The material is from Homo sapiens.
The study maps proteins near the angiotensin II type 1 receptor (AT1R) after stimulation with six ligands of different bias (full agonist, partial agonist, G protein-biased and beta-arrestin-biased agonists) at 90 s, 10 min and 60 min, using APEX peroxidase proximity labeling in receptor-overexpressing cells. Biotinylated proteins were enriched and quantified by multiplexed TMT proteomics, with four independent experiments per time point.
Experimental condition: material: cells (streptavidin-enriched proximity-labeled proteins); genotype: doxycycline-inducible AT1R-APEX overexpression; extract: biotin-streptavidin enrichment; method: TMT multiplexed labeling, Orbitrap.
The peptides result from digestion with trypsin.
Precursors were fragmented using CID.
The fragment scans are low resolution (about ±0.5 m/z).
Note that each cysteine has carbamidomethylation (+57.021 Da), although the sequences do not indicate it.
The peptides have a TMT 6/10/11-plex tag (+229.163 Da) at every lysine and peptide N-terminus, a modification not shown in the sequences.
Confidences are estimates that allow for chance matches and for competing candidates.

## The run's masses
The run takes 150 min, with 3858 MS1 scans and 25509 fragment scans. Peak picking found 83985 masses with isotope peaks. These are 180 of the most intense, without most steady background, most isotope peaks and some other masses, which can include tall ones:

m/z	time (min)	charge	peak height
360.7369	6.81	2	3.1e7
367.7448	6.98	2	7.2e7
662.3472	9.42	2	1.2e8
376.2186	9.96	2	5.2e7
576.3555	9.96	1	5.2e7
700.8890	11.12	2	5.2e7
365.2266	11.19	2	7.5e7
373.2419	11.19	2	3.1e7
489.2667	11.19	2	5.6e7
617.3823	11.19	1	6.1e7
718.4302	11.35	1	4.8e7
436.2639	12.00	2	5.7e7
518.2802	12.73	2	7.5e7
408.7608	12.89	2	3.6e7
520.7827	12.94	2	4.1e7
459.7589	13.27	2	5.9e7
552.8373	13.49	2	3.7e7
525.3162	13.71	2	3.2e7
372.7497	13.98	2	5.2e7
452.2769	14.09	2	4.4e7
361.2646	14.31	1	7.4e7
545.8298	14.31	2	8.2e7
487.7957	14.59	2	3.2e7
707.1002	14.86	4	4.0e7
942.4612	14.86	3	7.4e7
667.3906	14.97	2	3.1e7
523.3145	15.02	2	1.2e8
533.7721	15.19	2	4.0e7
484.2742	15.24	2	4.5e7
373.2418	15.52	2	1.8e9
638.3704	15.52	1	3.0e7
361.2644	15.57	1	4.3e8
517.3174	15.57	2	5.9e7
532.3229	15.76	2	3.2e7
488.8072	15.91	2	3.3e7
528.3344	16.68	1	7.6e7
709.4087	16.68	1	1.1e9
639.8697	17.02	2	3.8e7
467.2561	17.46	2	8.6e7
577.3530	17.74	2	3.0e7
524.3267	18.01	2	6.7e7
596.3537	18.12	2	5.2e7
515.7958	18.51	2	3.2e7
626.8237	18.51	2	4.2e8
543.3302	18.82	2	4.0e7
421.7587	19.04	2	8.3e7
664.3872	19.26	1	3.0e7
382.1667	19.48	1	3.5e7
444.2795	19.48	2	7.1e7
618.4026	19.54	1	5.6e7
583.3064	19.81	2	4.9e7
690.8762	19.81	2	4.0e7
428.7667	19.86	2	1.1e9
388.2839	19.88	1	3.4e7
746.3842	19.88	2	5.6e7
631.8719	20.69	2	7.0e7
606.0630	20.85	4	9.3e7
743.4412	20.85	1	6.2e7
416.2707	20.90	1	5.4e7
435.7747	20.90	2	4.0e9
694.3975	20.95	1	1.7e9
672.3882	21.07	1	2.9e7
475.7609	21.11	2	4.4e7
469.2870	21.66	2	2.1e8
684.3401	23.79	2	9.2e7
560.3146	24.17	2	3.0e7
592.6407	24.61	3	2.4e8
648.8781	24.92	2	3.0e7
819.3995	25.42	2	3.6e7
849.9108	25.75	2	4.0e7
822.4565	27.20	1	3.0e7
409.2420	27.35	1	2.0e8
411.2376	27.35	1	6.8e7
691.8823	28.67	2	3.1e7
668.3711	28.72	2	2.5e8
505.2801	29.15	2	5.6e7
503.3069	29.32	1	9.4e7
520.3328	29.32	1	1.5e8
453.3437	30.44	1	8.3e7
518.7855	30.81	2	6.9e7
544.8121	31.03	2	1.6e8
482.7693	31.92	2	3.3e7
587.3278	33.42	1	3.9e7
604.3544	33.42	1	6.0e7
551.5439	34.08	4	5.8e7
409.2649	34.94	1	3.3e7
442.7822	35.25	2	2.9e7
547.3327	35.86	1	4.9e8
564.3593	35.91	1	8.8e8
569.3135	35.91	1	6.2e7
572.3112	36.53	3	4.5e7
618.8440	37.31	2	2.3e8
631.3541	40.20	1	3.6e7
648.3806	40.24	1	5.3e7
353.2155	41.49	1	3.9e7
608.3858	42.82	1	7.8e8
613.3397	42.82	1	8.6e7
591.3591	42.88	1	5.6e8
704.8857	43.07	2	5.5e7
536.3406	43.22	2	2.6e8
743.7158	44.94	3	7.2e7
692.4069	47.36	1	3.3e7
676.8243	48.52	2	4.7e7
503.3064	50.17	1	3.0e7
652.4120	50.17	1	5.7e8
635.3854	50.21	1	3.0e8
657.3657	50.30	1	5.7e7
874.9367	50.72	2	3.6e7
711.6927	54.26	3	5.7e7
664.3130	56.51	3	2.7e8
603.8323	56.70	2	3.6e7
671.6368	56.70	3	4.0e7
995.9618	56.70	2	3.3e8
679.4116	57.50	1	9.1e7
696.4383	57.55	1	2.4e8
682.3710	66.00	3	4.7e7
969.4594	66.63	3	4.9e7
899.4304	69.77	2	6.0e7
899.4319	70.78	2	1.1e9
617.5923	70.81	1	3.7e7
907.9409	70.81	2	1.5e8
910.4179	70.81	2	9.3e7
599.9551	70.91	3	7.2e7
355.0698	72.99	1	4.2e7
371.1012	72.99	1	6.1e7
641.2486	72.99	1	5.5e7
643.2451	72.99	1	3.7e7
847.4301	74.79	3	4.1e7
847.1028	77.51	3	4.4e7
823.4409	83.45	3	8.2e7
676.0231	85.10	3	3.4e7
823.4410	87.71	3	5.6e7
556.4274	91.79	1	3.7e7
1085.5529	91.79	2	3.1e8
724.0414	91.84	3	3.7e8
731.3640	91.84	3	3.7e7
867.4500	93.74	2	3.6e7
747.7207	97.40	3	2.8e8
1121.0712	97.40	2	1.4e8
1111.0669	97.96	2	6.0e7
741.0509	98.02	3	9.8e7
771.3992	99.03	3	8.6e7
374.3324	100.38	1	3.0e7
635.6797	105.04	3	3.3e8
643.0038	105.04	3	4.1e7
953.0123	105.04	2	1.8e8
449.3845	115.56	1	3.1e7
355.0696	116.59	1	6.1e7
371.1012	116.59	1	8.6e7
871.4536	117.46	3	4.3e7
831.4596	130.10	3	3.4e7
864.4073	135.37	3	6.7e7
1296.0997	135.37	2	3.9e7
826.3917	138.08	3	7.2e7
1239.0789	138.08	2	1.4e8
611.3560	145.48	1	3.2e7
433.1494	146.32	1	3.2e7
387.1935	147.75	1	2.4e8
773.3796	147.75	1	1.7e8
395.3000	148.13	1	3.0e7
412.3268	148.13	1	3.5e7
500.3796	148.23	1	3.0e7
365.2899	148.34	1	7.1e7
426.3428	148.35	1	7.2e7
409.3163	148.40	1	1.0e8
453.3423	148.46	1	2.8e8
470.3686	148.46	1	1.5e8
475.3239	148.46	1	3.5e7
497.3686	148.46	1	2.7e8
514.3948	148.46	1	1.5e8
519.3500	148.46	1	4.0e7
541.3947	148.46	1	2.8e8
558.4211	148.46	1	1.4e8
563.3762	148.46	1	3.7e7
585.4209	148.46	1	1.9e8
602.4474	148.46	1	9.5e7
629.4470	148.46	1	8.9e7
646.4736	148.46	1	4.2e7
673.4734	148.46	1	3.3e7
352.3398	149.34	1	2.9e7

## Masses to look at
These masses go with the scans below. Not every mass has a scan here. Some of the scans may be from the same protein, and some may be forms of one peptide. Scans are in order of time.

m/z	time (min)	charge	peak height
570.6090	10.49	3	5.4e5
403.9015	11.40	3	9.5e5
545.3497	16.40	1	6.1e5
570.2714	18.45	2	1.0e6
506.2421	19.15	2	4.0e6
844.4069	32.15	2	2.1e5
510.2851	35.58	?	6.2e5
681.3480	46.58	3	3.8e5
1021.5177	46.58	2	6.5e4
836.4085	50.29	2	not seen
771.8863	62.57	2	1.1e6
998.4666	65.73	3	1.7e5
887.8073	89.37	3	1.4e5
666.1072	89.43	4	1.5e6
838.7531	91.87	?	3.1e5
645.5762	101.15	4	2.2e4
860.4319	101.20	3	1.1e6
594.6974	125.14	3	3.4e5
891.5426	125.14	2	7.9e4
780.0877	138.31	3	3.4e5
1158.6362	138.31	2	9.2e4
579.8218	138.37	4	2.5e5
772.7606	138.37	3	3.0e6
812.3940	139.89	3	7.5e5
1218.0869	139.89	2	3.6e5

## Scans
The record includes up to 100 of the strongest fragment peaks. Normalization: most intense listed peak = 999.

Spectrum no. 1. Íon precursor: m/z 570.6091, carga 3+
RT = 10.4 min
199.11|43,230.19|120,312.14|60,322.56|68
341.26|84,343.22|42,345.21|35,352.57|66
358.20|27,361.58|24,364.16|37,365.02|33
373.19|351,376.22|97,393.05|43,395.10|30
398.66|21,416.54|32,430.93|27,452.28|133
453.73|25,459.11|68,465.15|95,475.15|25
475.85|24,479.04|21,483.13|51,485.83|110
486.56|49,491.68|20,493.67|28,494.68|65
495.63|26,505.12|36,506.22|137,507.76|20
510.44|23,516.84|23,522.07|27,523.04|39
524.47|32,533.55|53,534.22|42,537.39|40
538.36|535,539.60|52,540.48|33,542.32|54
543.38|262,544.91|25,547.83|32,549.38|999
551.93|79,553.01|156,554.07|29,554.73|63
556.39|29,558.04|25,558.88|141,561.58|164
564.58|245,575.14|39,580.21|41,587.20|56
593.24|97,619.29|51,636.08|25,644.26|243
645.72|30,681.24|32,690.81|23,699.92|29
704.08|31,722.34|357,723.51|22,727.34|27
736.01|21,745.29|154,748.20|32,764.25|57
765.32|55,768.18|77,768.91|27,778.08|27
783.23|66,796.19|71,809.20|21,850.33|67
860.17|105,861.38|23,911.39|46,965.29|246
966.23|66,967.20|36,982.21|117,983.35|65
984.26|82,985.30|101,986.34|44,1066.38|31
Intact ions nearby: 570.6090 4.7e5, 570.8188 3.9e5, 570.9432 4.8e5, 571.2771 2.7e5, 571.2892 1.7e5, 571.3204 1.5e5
Peptide candidates: {"IYSEQDTGQM(+15.99)HR": "99%"}
From: Pyruvate carboxylase, mitochondrial (PC, P11498)
Annotation:
| m/z | ion |
|---|---|
| 230.19 | y3(2+) |
| 312.14 | y2 |
| 343.22 | b1 |
| 373.19 | y6(2+) |
| 459.11 | y3 |
| 485.83 | y8-H2O(2+) |
| 494.68 | y8(2+) |
| 506.22 | b2 |
| 564.58 | precursor-H2O(3+) |
| 587.20 | y4 |
| 593.24 | b3 |
| 644.26 | y5 |
| 722.34 | b4 |
| 723.51 | b4+i |
| 745.29 | y6 |
| 850.33 | b5 |
| 860.17 | y7 |
| 965.29 | b6 |
| 966.23 | b6+i |
| 1066.38 | b7 |

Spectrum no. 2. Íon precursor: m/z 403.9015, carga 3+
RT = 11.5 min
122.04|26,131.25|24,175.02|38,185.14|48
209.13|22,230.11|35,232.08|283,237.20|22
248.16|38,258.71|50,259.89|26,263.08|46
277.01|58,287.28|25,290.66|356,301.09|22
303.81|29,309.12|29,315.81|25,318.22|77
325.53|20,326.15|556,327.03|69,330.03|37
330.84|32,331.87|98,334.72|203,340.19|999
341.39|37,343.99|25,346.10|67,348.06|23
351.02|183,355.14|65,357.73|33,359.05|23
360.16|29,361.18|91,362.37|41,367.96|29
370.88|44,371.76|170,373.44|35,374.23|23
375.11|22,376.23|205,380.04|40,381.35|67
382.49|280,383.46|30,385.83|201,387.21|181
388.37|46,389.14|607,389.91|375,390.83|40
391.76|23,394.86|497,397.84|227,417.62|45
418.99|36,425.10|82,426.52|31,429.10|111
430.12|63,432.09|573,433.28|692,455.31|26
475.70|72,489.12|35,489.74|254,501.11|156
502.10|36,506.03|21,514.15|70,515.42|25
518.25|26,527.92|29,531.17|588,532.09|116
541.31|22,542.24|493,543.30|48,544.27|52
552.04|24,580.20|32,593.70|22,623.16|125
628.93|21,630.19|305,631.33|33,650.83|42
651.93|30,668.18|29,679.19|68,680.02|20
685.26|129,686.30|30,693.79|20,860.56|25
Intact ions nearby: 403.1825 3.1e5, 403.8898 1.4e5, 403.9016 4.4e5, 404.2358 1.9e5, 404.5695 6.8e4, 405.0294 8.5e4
Peptide candidates: {"AQIHVAEGR": "99%"}
From: Pyruvate carboxylase, mitochondrial (PC, P11498)
Annotation:
| m/z | ion |
|---|---|
| 175.02 | y1 |
| 232.08 | y2 |
| 301.09 | b1 |
| 334.72 | y6(2+) |
| 340.19 | b4(2+) |
| 361.18 | y3 |
| 397.84 | precursor-H2O(3+) |
| 425.10 | b6(2+) |
| 429.10 | b2 |
| 432.09 | y4 |
| 489.74 | b7(2+) |
| 531.17 | y5 |
| 532.09 | y5+i |
| 542.24 | b3 |
| 543.30 | b3+i |
| 668.18 | y6 |

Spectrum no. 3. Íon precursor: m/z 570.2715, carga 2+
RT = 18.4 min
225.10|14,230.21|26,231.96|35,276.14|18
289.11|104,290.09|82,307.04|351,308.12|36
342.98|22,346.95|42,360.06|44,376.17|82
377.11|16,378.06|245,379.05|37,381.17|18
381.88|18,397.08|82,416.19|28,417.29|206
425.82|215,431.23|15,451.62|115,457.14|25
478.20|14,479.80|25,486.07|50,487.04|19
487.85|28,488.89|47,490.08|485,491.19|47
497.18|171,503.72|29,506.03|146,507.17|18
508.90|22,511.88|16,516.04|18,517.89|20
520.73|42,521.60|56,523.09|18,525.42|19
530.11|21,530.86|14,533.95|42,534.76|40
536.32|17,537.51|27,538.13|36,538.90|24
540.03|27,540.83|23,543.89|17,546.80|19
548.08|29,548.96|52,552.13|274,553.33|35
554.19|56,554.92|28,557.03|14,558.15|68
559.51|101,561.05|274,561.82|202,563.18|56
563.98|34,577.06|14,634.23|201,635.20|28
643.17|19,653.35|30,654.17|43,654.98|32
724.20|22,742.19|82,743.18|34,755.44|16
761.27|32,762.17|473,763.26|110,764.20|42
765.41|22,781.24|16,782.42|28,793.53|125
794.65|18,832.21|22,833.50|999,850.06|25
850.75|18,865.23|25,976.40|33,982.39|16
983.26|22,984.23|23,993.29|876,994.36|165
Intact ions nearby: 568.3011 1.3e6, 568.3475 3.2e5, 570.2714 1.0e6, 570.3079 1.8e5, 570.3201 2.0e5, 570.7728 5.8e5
Peptide candidates: {"ADFAQACQ": "99%"}
From: Pyruvate carboxylase, mitochondrial (PC, P11498)
Annotation:
| m/z | ion |
|---|---|
| 289.11 | y2-H2O |
| 307.04 | y2 |
| 360.06 | y3-H2O |
| 378.06 | y3 |
| 379.05 | y3+i |
| 416.19 | b2 |
| 506.03 | y4 |
| 507.17 | y4+i |
| 561.05 | precursor-H2O(2+) |
| 563.18 | b3 |
| 634.23 | b4 |
| 635.20 | b4+i |
| 724.20 | y6 |
| 762.17 | b5 |
| 763.26 | b5+i |
| 833.50 | b6 |
| 976.40 | b7-NH3 |
| 993.29 | b7 |
| 994.36 | b7+i |

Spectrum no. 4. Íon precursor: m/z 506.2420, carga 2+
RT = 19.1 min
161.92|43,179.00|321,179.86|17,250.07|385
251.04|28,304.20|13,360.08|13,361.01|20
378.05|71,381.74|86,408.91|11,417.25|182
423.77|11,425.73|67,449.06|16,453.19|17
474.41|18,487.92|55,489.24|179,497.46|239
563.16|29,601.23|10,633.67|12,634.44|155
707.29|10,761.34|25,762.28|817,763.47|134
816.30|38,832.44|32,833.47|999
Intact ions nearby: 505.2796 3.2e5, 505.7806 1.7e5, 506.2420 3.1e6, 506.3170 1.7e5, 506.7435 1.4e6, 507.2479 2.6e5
Against scan 3, this peptide measures about 128.06 Da lighter. Recurring here: that scan's b3, b4, b5 and b6. Moved by the same mass: scan 3's y2 to 179.00 (y1 here), y3 to 250.07 (y2 here), y4 to 378.05 (y3 here).
Peptide candidates: {"ADFAQAC": "98%"}
From: Pyruvate carboxylase, mitochondrial (PC, P11498)
Annotation:
| m/z | ion |
|---|---|
| 161.92 | y1-NH3 |
| 179.00 | y1 |
| 250.07 | y2 |
| 378.05 | y3 |
| 497.46 | precursor-H2O(2+) |
| 563.16 | b3 |
| 634.44 | b4 |
| 762.28 | b5 |
| 763.47 | b5+i |
| 816.30 | b6-NH3 |
| 833.47 | b6 |

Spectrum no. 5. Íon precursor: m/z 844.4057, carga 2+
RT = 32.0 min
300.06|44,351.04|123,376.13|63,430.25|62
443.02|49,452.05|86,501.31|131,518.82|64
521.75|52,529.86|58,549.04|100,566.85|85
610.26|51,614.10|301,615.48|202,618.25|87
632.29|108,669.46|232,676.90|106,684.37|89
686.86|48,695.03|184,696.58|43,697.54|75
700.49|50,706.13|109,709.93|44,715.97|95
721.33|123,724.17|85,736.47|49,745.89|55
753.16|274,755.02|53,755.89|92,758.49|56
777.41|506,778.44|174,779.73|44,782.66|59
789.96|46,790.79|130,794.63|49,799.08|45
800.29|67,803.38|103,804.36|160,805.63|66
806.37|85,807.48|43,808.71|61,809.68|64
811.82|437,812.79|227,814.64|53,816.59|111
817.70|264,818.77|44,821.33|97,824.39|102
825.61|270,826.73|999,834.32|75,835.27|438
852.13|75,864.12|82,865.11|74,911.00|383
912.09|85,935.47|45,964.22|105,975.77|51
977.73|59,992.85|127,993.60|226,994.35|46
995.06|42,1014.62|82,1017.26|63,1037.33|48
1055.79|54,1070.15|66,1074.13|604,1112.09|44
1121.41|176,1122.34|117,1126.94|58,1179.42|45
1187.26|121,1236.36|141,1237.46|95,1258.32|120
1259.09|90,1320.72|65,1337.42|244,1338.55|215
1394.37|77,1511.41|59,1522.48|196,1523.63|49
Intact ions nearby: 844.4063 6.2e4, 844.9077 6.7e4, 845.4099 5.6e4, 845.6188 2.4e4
Peptide candidates: {"TVAIYSEQDTGQM(+15.99)": "99%"}
From: Pyruvate carboxylase, mitochondrial (PC, P11498)
Annotation:
| m/z | ion |
|---|---|
| 351.04 | y3 |
| 452.05 | y4 |
| 549.04 | y5-H2O |
| 566.85 | y5 |
| 614.10 | b4 |
| 695.03 | y6 |
| 777.41 | b5 |
| 778.44 | b5+i |
| 835.27 | precursor-H2O(2+) |
| 911.00 | y8 |
| 912.09 | y8+i |
| 1074.13 | y9 |
| 1121.41 | b8 |
| 1122.34 | b8+i |
| 1187.26 | y10 |
| 1236.36 | b9 |
| 1237.46 | b9+i |
| 1258.32 | y11 |
| 1337.42 | b10 |
| 1338.55 | b10+i |
| 1394.37 | b11 |
| 1522.48 | b12 |
| 1523.63 | b12+i |

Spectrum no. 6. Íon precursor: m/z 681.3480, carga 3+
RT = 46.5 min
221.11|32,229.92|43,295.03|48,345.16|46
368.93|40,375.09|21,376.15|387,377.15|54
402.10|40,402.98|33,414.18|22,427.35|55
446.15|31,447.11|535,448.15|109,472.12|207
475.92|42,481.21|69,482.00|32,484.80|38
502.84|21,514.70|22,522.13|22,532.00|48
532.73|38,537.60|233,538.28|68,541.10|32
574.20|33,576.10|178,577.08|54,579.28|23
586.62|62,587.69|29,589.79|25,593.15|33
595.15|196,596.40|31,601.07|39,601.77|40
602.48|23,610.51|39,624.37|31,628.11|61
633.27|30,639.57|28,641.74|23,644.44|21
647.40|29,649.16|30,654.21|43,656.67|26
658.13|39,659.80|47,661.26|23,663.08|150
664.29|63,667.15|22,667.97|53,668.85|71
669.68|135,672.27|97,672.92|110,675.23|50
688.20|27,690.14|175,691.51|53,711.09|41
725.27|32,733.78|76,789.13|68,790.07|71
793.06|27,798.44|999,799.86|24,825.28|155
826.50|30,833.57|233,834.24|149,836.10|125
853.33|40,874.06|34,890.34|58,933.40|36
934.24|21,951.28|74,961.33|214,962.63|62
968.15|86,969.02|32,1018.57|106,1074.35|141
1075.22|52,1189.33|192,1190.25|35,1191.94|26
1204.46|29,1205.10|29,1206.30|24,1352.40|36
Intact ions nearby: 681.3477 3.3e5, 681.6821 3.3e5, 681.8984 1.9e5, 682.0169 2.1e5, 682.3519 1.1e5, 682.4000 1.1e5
Peptide candidates: {"ALCNDSALDYNEAK": "99%"}
From: Sarcoplasmic/endoplasmic reticulum calcium ATPase 2 (ATP2A2, P16615) (or a close relative)
Annotation:
| m/z | ion |
|---|---|
| 376.15 | y1 |
| 377.15 | y1+i |
| 414.18 | b2 |
| 447.11 | y2 |
| 448.15 | y2+i |
| 472.12 | b7-H2O(2+) |
| 537.60 | b8(2+) |
| 541.10 | y7(2+) |
| 574.20 | b3 |
| 576.10 | y3 |
| 577.08 | y3+i |
| 595.15 | b9(2+) |
| 672.27 | y4-H2O |
| 688.20 | b4 |
| 690.14 | y4 |
| 798.44 | b12(2+) |
| 825.28 | b13-H2O(2+) or b13-NH3(2+) |
| 833.57 | b13(2+) |
| 836.10 | y5-NH3 |
| 853.33 | y5 |
| 890.34 | b6 |
| 961.33 | b7 |
| 968.15 | y6 |
| 969.02 | y6+i |
| 1074.35 | b8 |
| 1075.22 | b8+i |
| 1189.33 | b9 |
| 1190.25 | b9+i |
| 1352.40 | b10 |

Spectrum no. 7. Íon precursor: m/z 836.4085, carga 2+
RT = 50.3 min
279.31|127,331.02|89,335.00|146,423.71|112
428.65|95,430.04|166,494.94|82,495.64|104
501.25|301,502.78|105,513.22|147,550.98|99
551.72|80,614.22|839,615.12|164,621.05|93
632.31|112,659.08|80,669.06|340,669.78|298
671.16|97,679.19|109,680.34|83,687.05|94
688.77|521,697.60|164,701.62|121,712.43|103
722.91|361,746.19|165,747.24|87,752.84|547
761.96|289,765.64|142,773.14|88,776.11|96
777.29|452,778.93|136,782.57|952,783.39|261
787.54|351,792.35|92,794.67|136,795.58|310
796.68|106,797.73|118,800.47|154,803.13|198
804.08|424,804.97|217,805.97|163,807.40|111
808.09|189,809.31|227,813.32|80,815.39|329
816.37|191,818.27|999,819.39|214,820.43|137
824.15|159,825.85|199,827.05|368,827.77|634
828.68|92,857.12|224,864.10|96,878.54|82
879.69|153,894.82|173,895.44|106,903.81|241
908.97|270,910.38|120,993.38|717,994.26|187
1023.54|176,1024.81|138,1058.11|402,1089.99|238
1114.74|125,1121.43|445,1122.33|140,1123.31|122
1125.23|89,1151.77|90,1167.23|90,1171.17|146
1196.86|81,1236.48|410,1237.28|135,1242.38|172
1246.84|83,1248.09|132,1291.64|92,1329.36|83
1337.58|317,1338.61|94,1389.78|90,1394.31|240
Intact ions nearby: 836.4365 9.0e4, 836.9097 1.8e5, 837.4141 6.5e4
Relative to scan 5, the neutral mass is about 15.99 Da lighter. Recurring here: that scan's b4, b5, b8, b9 and b10. Moved by the same mass: that scan's y3 to 335.00, y5 to 550.98, y6 to 679.19, y9 to 1058.11, y11 to 1242.38.
Peptide candidates: {"TVAIYSEQDTGQM": "99%"}
From: Pyruvate carboxylase, mitochondrial (PC, P11498)
Annotation:
| m/z | ion |
|---|---|
| 331.02 | b1 |
| 335.00 | y3 |
| 430.04 | b2 |
| 501.25 | b3 |
| 550.98 | y5 |
| 614.22 | b4 |
| 615.12 | b4+i |
| 679.19 | y6 |
| 777.29 | b5 |
| 808.09 | y7 |
| 827.05 | precursor-H2O(2+) |
| 993.38 | b7 |
| 994.26 | b7+i |
| 1058.11 | y9 |
| 1121.43 | b8 |
| 1122.33 | b8+i |
| 1236.48 | b9 |
| 1242.38 | y11 |
| 1337.58 | b10 |
| 1338.61 | b10+i |

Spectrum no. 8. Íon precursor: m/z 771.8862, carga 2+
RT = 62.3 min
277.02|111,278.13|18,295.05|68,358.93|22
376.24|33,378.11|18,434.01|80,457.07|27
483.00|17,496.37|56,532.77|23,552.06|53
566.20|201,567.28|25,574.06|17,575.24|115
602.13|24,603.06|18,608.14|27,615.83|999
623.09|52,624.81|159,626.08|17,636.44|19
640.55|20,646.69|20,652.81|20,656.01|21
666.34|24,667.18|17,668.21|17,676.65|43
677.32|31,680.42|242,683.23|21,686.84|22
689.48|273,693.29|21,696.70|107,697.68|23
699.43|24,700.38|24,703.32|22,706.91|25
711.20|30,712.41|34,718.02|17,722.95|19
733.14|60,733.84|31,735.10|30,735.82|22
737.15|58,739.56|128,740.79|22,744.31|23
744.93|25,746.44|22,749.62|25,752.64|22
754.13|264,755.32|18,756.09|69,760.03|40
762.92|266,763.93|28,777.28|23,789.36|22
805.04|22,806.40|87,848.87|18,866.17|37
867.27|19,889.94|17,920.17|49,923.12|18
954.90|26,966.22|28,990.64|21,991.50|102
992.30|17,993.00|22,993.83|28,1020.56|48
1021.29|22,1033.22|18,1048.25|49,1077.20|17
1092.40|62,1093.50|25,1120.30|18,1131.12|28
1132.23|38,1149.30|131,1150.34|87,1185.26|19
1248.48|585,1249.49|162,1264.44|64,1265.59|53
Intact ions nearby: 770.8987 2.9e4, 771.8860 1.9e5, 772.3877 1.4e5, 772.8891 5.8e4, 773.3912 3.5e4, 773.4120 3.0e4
Peptide candidates: {"QVGYENAGTVEF": "99%"}
From: Pyruvate carboxylase, mitochondrial (PC, P11498)
Annotation:
| m/z | ion |
|---|---|
| 277.02 | y2-H2O |
| 295.05 | y2 |
| 457.07 | b2 |
| 552.06 | y5 |
| 623.09 | y6 |
| 677.32 | b4 |
| 737.15 | y7 |
| 762.92 | precursor-H2O(2+) |
| 789.36 | b5-NH3 |
| 806.40 | b5 |
| 866.17 | y8 |
| 867.27 | y8+i |
| 991.50 | b7 |
| 992.30 | b7+i |
| 1149.30 | b9 |
| 1150.34 | b9+i |
| 1248.48 | b10 |
| 1249.49 | b10+i |

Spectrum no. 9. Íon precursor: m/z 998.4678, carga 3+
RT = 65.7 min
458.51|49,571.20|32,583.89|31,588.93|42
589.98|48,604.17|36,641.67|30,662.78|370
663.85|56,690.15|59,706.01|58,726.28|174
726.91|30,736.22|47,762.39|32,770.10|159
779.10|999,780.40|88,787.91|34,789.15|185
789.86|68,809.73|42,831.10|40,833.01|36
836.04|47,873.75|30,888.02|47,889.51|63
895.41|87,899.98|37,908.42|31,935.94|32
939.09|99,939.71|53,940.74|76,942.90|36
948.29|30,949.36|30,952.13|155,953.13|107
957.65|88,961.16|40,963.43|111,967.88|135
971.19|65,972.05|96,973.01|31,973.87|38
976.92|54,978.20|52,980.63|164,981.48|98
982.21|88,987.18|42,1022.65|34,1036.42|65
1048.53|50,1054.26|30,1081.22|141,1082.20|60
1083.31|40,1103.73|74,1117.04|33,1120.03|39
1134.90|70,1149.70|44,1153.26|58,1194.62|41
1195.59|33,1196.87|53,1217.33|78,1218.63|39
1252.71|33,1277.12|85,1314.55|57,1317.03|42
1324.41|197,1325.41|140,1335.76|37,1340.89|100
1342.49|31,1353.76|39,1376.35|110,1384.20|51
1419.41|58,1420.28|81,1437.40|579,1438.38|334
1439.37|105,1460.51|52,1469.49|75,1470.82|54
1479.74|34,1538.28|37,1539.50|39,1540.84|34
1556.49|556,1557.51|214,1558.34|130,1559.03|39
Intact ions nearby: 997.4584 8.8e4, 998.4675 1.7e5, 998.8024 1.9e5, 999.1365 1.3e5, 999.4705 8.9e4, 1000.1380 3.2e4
Peptide candidates: {"SGNSDVYENEIPGGQYTNLHFQAHS": "99%"}
From: Pyruvate carboxylase, mitochondrial (PC, P11498)
Annotation:
| m/z | ion |
|---|---|
| 588.93 | y5 |
| 662.78 | b10(2+) |
| 690.15 | b5 |
| 726.28 | y6 |
| 770.10 | y14-NH3(2+) or y14-H2O(2+) |
| 779.10 | y14(2+) |
| 789.15 | b6 |
| 952.13 | b7 |
| 963.43 | b24(3+) |
| 1054.26 | y9 |
| 1081.22 | b8 |
| 1082.20 | b8+i |
| 1217.33 | y10 |
| 1324.41 | b10 |
| 1325.41 | b10+i |
| 1340.89 | b22(2+) |
| 1376.35 | b23(2+) |
| 1419.41 | b11-H2O |
| 1420.28 | b11-NH3 |
| 1437.40 | b11 |
| 1438.38 | b11+i |
| 1556.49 | y14 |
| 1557.51 | y14+i |

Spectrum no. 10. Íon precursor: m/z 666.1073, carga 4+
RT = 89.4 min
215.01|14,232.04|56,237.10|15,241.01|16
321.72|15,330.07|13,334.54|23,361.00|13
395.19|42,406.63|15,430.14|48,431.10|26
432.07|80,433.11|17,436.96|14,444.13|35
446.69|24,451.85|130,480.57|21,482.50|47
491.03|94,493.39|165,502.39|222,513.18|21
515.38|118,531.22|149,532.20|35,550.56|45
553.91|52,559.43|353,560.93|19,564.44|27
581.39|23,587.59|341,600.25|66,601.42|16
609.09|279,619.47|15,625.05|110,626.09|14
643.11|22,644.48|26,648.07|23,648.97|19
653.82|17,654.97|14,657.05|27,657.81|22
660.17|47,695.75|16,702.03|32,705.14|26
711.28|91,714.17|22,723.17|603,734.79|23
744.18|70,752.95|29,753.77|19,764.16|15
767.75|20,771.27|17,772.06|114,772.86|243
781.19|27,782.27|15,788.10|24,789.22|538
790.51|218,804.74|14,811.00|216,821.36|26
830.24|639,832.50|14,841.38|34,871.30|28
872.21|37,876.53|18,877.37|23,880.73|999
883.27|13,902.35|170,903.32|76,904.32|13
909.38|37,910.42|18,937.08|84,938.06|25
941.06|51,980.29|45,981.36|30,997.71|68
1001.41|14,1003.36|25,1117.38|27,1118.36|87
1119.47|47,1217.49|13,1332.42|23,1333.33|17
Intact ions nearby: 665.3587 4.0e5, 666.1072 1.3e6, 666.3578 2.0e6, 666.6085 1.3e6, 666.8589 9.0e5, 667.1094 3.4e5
Relative to scan 2, the neutral mass is about 1451.72 Da heavier. Recurring here: scan 2's y2, y4 and y6(2+).
Peptide candidates: {"TVTEEITDVDLVHAQIHVAEGR": "99%"}
From: Pyruvate carboxylase, mitochondrial (PC, P11498)
Annotation:
| m/z | ion |
|---|---|
| 232.04 | y2 |
| 334.54 | y6(2+) |
| 430.14 | b2 |
| 432.07 | y4 |
| 433.11 | y4+i |
| 451.85 | b6(2+) |
| 491.03 | y9(2+) |
| 502.39 | b7(2+) |
| 515.38 | y14(3+) |
| 531.22 | b3 or y5 |
| 559.43 | y10(2+) |
| 587.59 | y16(3+) |
| 609.09 | y11(2+) or b9(2+) |
| 625.05 | y17(3+) |
| 660.17 | b4 |
| 711.28 | y19(3+) or b17(3+) |
| 723.17 | b11(2+) or y13(2+) |
| 772.86 | b12(2+) or y14(2+) |
| 789.22 | b5 |
| 811.00 | b20(3+) |
| 830.24 | y15(2+) |
| 841.38 | b13(2+) |
| 880.73 | y16(2+) |
| 902.35 | b6 |
| 903.32 | b6+i |
| 909.38 | y8 |
| 910.42 | y8+i |
| 937.08 | y17(2+) |
| 941.06 | b15(2+) |
| 1003.36 | b7 |
| 1117.38 | y10 |
| 1118.36 | b8 |
| 1119.47 | b8+i |
| 1332.42 | b10 |
| 1333.33 | b10+i |

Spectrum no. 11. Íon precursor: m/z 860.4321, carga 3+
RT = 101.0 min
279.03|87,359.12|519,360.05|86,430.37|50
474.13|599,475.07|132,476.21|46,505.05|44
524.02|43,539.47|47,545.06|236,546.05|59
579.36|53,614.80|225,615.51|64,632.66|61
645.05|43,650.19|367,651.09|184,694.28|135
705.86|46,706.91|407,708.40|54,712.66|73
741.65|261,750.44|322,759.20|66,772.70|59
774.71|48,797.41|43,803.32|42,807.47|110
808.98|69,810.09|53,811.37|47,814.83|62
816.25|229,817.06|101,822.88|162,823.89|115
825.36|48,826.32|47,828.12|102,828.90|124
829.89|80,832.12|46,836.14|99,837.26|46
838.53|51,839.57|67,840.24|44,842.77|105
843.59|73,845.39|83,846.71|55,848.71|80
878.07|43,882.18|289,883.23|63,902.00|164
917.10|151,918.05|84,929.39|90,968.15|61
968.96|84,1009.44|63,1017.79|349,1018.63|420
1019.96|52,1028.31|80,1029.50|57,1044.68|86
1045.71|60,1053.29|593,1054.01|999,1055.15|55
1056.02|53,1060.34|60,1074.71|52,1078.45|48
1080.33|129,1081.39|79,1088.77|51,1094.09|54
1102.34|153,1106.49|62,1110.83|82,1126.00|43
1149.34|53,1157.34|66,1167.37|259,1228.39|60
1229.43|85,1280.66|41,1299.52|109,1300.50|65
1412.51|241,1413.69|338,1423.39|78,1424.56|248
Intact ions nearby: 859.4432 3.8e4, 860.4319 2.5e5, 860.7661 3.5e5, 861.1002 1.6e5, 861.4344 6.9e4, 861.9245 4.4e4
Peptide candidates: {"EAAGSAGGVVEAAISYTGDVADPSR": "99%"}
From: Pyruvate carboxylase, mitochondrial (PC, P11498)
Annotation:
| m/z | ion |
|---|---|
| 359.12 | y3 or b1 |
| 474.13 | y4 |
| 475.07 | y4+i |
| 545.06 | y5 |
| 546.05 | y5+i |
| 614.80 | b12(2+) |
| 650.19 | b13(2+) |
| 706.91 | b14(2+) |
| 750.44 | b15(2+) |
| 759.20 | y7 |
| 816.25 | y8 |
| 817.06 | y8+i |
| 822.88 | b16-H2O(2+) |
| 882.18 | b17(2+) |
| 902.00 | b18-H2O(2+) |
| 929.39 | b9 |
| 968.96 | b19(2+) |
| 1017.79 | b20(2+) |
| 1028.31 | b10 |
| 1029.50 | b10+i |
| 1044.68 | b21-H2O(2+) |
| 1054.01 | b21(2+) |
| 1080.33 | y10 |
| 1081.39 | y10+i |
| 1110.83 | y24(2+) or b22(2+) |
| 1149.34 | y11-H2O |
| 1167.37 | y11 |
| 1299.52 | b13 |
| 1300.50 | b13+i |
| 1412.51 | b14 |

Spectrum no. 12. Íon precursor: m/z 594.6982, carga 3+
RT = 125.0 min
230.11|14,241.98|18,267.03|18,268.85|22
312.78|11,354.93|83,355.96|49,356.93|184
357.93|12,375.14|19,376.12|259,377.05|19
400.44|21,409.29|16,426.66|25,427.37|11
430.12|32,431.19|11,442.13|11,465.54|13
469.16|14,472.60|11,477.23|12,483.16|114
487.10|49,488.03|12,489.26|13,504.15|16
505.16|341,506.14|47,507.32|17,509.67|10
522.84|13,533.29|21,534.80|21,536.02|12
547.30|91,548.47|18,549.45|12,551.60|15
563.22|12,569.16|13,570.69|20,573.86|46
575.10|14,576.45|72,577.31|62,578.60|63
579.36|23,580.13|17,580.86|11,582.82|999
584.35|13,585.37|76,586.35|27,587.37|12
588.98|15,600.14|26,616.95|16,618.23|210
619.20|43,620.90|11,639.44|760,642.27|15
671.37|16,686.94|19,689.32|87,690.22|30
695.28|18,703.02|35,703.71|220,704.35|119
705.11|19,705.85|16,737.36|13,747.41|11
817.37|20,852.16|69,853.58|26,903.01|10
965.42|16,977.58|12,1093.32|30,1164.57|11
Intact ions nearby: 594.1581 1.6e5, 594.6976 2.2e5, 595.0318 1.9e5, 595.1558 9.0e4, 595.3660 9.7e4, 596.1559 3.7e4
Peptide candidates: {"SLPPLDLQALEK": "99%"}
From: Pyruvate carboxylase, mitochondrial (PC, P11498)
Annotation:
| m/z | ion |
|---|---|
| 376.12 | y1 |
| 377.05 | y1+i |
| 426.66 | b6(2+) |
| 430.12 | b2 |
| 431.19 | b2+i |
| 483.16 | b7(2+) |
| 487.10 | y2-H2O |
| 488.03 | y2-H2O+i |
| 505.16 | y2 |
| 506.14 | y2+i |
| 547.30 | b8(2+) |
| 573.86 | b9-H2O(2+) |
| 582.82 | b9(2+) |
| 618.23 | y3 |
| 639.44 | b10(2+) |
| 689.32 | y4 |
| 690.22 | y4+i |
| 703.71 | b11(2+) |

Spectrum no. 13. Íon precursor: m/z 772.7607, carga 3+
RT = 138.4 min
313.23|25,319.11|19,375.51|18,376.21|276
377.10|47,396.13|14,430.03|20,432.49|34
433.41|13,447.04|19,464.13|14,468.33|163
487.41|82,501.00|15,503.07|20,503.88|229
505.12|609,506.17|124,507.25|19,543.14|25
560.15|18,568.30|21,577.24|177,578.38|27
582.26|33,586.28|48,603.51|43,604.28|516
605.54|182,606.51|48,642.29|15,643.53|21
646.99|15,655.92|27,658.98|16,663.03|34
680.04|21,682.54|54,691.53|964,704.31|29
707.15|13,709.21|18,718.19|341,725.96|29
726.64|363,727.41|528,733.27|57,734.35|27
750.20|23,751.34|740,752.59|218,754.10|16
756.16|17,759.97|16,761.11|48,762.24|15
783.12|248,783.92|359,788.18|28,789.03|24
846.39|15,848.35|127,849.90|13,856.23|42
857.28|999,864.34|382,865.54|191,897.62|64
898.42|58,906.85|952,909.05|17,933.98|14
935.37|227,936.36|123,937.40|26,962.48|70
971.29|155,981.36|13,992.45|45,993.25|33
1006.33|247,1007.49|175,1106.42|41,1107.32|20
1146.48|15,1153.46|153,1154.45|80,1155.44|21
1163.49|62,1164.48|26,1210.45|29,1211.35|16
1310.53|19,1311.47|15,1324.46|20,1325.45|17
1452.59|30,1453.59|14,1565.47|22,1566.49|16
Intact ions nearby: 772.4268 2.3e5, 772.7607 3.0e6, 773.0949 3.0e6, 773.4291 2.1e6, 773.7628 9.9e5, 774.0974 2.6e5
Peptide candidates: {"AYSEALAAFGNGALFVEK": "99%"}
From: Pyruvate carboxylase, mitochondrial (PC, P11498)
Annotation:
| m/z | ion |
|---|---|
| 376.21 | y1 |
| 377.10 | y1+i |
| 468.33 | y6(2+) or b7(2+) |
| 503.88 | b8(2+) |
| 505.12 | y2 |
| 506.17 | y2+i |
| 568.30 | b9-H2O(2+) |
| 577.24 | b9(2+) |
| 582.26 | y9(2+) |
| 586.28 | y3-H2O |
| 604.28 | y3 |
| 605.54 | b10(2+) |
| 655.92 | y10(2+) |
| 680.04 | b4 |
| 691.53 | y11(2+) or b12(2+) |
| 726.64 | y12(2+) or b13(2+) |
| 751.34 | y4 |
| 783.12 | y13(2+) or b14(2+) |
| 848.35 | b15-H2O(2+) or b15-NH3(2+) |
| 857.28 | b15(2+) |
| 864.34 | y5 or b6 |
| 906.85 | b16(2+) |
| 935.37 | y6 or b7 |
| 971.29 | b17(2+) |
| 992.45 | y7 |
| 993.25 | y7+i |
| 1006.33 | b8 |
| 1007.49 | b8+i |
| 1106.42 | y8 |
| 1107.32 | y8+i |
| 1153.46 | b9 |
| 1154.45 | b9+i |
| 1163.49 | y9 |
| 1164.48 | y9+i |
| 1210.45 | b10 |
| 1211.35 | b10+i |

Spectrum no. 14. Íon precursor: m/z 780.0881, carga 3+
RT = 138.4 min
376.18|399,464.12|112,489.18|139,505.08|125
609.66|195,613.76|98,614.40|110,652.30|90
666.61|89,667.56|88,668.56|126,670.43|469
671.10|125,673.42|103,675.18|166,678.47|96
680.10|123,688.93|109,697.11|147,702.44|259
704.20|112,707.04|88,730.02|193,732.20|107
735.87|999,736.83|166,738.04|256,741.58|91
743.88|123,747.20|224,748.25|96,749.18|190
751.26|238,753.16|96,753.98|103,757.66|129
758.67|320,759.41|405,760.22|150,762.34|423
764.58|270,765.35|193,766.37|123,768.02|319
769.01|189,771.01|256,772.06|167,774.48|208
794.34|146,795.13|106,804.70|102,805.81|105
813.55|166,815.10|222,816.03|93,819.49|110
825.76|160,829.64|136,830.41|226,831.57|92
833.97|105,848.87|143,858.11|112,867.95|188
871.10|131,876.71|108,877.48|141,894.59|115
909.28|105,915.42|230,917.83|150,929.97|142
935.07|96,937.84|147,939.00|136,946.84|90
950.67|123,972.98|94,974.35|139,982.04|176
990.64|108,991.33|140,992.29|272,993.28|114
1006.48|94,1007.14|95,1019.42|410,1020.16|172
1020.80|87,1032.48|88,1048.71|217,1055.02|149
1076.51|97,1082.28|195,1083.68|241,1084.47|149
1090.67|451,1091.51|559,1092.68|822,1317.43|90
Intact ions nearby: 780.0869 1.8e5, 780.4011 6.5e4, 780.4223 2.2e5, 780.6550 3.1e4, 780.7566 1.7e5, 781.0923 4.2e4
Peptide candidates: unknown

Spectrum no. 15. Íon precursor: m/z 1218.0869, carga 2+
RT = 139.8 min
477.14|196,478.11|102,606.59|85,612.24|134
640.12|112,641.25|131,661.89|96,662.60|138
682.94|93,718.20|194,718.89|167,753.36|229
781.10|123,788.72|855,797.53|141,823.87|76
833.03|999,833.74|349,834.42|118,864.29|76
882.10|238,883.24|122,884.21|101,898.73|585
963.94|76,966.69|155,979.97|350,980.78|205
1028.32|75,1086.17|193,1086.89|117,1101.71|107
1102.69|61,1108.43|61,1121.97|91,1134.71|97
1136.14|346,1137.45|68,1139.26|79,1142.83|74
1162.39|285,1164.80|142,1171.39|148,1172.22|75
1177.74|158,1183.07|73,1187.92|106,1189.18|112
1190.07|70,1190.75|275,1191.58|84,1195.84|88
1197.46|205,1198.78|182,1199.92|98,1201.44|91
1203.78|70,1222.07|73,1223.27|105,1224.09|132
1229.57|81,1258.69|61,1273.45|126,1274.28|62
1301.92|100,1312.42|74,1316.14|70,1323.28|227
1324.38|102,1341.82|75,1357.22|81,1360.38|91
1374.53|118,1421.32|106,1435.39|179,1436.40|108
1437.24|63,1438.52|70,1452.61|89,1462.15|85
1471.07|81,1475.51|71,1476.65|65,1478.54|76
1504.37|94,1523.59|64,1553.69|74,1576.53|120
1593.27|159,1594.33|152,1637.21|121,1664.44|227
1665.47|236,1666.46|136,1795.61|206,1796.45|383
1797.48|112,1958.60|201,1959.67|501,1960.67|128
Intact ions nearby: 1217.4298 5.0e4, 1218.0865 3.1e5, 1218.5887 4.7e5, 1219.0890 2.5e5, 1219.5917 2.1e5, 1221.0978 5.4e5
Peptide candidates: {"HGEEVTPEDVLSAAMYPDVF": "99%"}
From: Pyruvate carboxylase, mitochondrial (PC, P11498)
Annotation:
| m/z | ion |
|---|---|
| 477.14 | y4 |
| 640.12 | y5 |
| 781.10 | b5 |
| 833.03 | b14(2+) |
| 864.29 | b6-H2O |
| 882.10 | b6 |
| 883.24 | b6+i |
| 898.73 | b15(2+) |
| 979.97 | b16(2+) |
| 1028.32 | b17(2+) |
| 1108.43 | b8 |
| 1223.27 | b9 |
| 1435.39 | b11 |
| 1436.40 | b11+i |
| 1438.52 | y13-H2O |
| 1504.37 | b12-H2O |
| 1664.44 | b14 |
| 1665.47 | b14+i |
| 1795.61 | b15 |
| 1958.60 | b16 |

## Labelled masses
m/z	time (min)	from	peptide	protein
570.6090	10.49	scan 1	IYSEQDTGQM(+15.99)HR	PC
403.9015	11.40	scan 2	AQIHVAEGR	PC
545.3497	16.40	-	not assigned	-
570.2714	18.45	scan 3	ADFAQACQ	PC
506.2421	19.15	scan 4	ADFAQAC	PC
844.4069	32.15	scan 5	TVAIYSEQDTGQM(+15.99)	PC
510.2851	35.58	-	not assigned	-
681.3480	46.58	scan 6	ALCNDSALDYNEAK	ATP2A2 (or a close relative)
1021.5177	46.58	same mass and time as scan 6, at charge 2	ALCNDSALDYNEAK	ATP2A2 (or a close relative)
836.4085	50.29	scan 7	TVAIYSEQDTGQM	PC
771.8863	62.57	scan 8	QVGYENAGTVEF	PC
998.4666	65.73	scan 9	SGNSDVYENEIPGGQYTNLHFQAHS	PC
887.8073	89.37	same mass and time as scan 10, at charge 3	TVTEEITDVDLVHAQIHVAEGR	PC
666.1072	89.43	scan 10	TVTEEITDVDLVHAQIHVAEGR	PC
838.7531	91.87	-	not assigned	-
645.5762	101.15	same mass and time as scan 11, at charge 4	EAAGSAGGVVEAAISYTGDVADPSR	PC
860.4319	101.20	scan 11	EAAGSAGGVVEAAISYTGDVADPSR	PC
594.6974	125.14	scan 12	SLPPLDLQALEK	PC
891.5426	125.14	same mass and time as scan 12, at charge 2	SLPPLDLQALEK	PC
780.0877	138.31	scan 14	not assigned	-
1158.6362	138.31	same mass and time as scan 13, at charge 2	AYSEALAAFGNGALFVEK	PC
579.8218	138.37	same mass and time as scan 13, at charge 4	AYSEALAAFGNGALFVEK	PC
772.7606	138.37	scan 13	AYSEALAAFGNGALFVEK	PC
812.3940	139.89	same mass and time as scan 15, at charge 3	HGEEVTPEDVLSAAMYPDVF	PC
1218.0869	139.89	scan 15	HGEEVTPEDVLSAAMYPDVF	PC

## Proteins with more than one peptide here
- Scans 1, 2, 3, 4, 5, 7, 8, 9, 10, 11, 12, 13 and 15: 12 peptides of Pyruvate carboxylase, mitochondrial (PC, P11498). These scans cover residues 63-77, 125-132, 220-237, 301-312, 334-355, 691-715, 856-880, 981-992 and 998-1017 of its 1178 residues.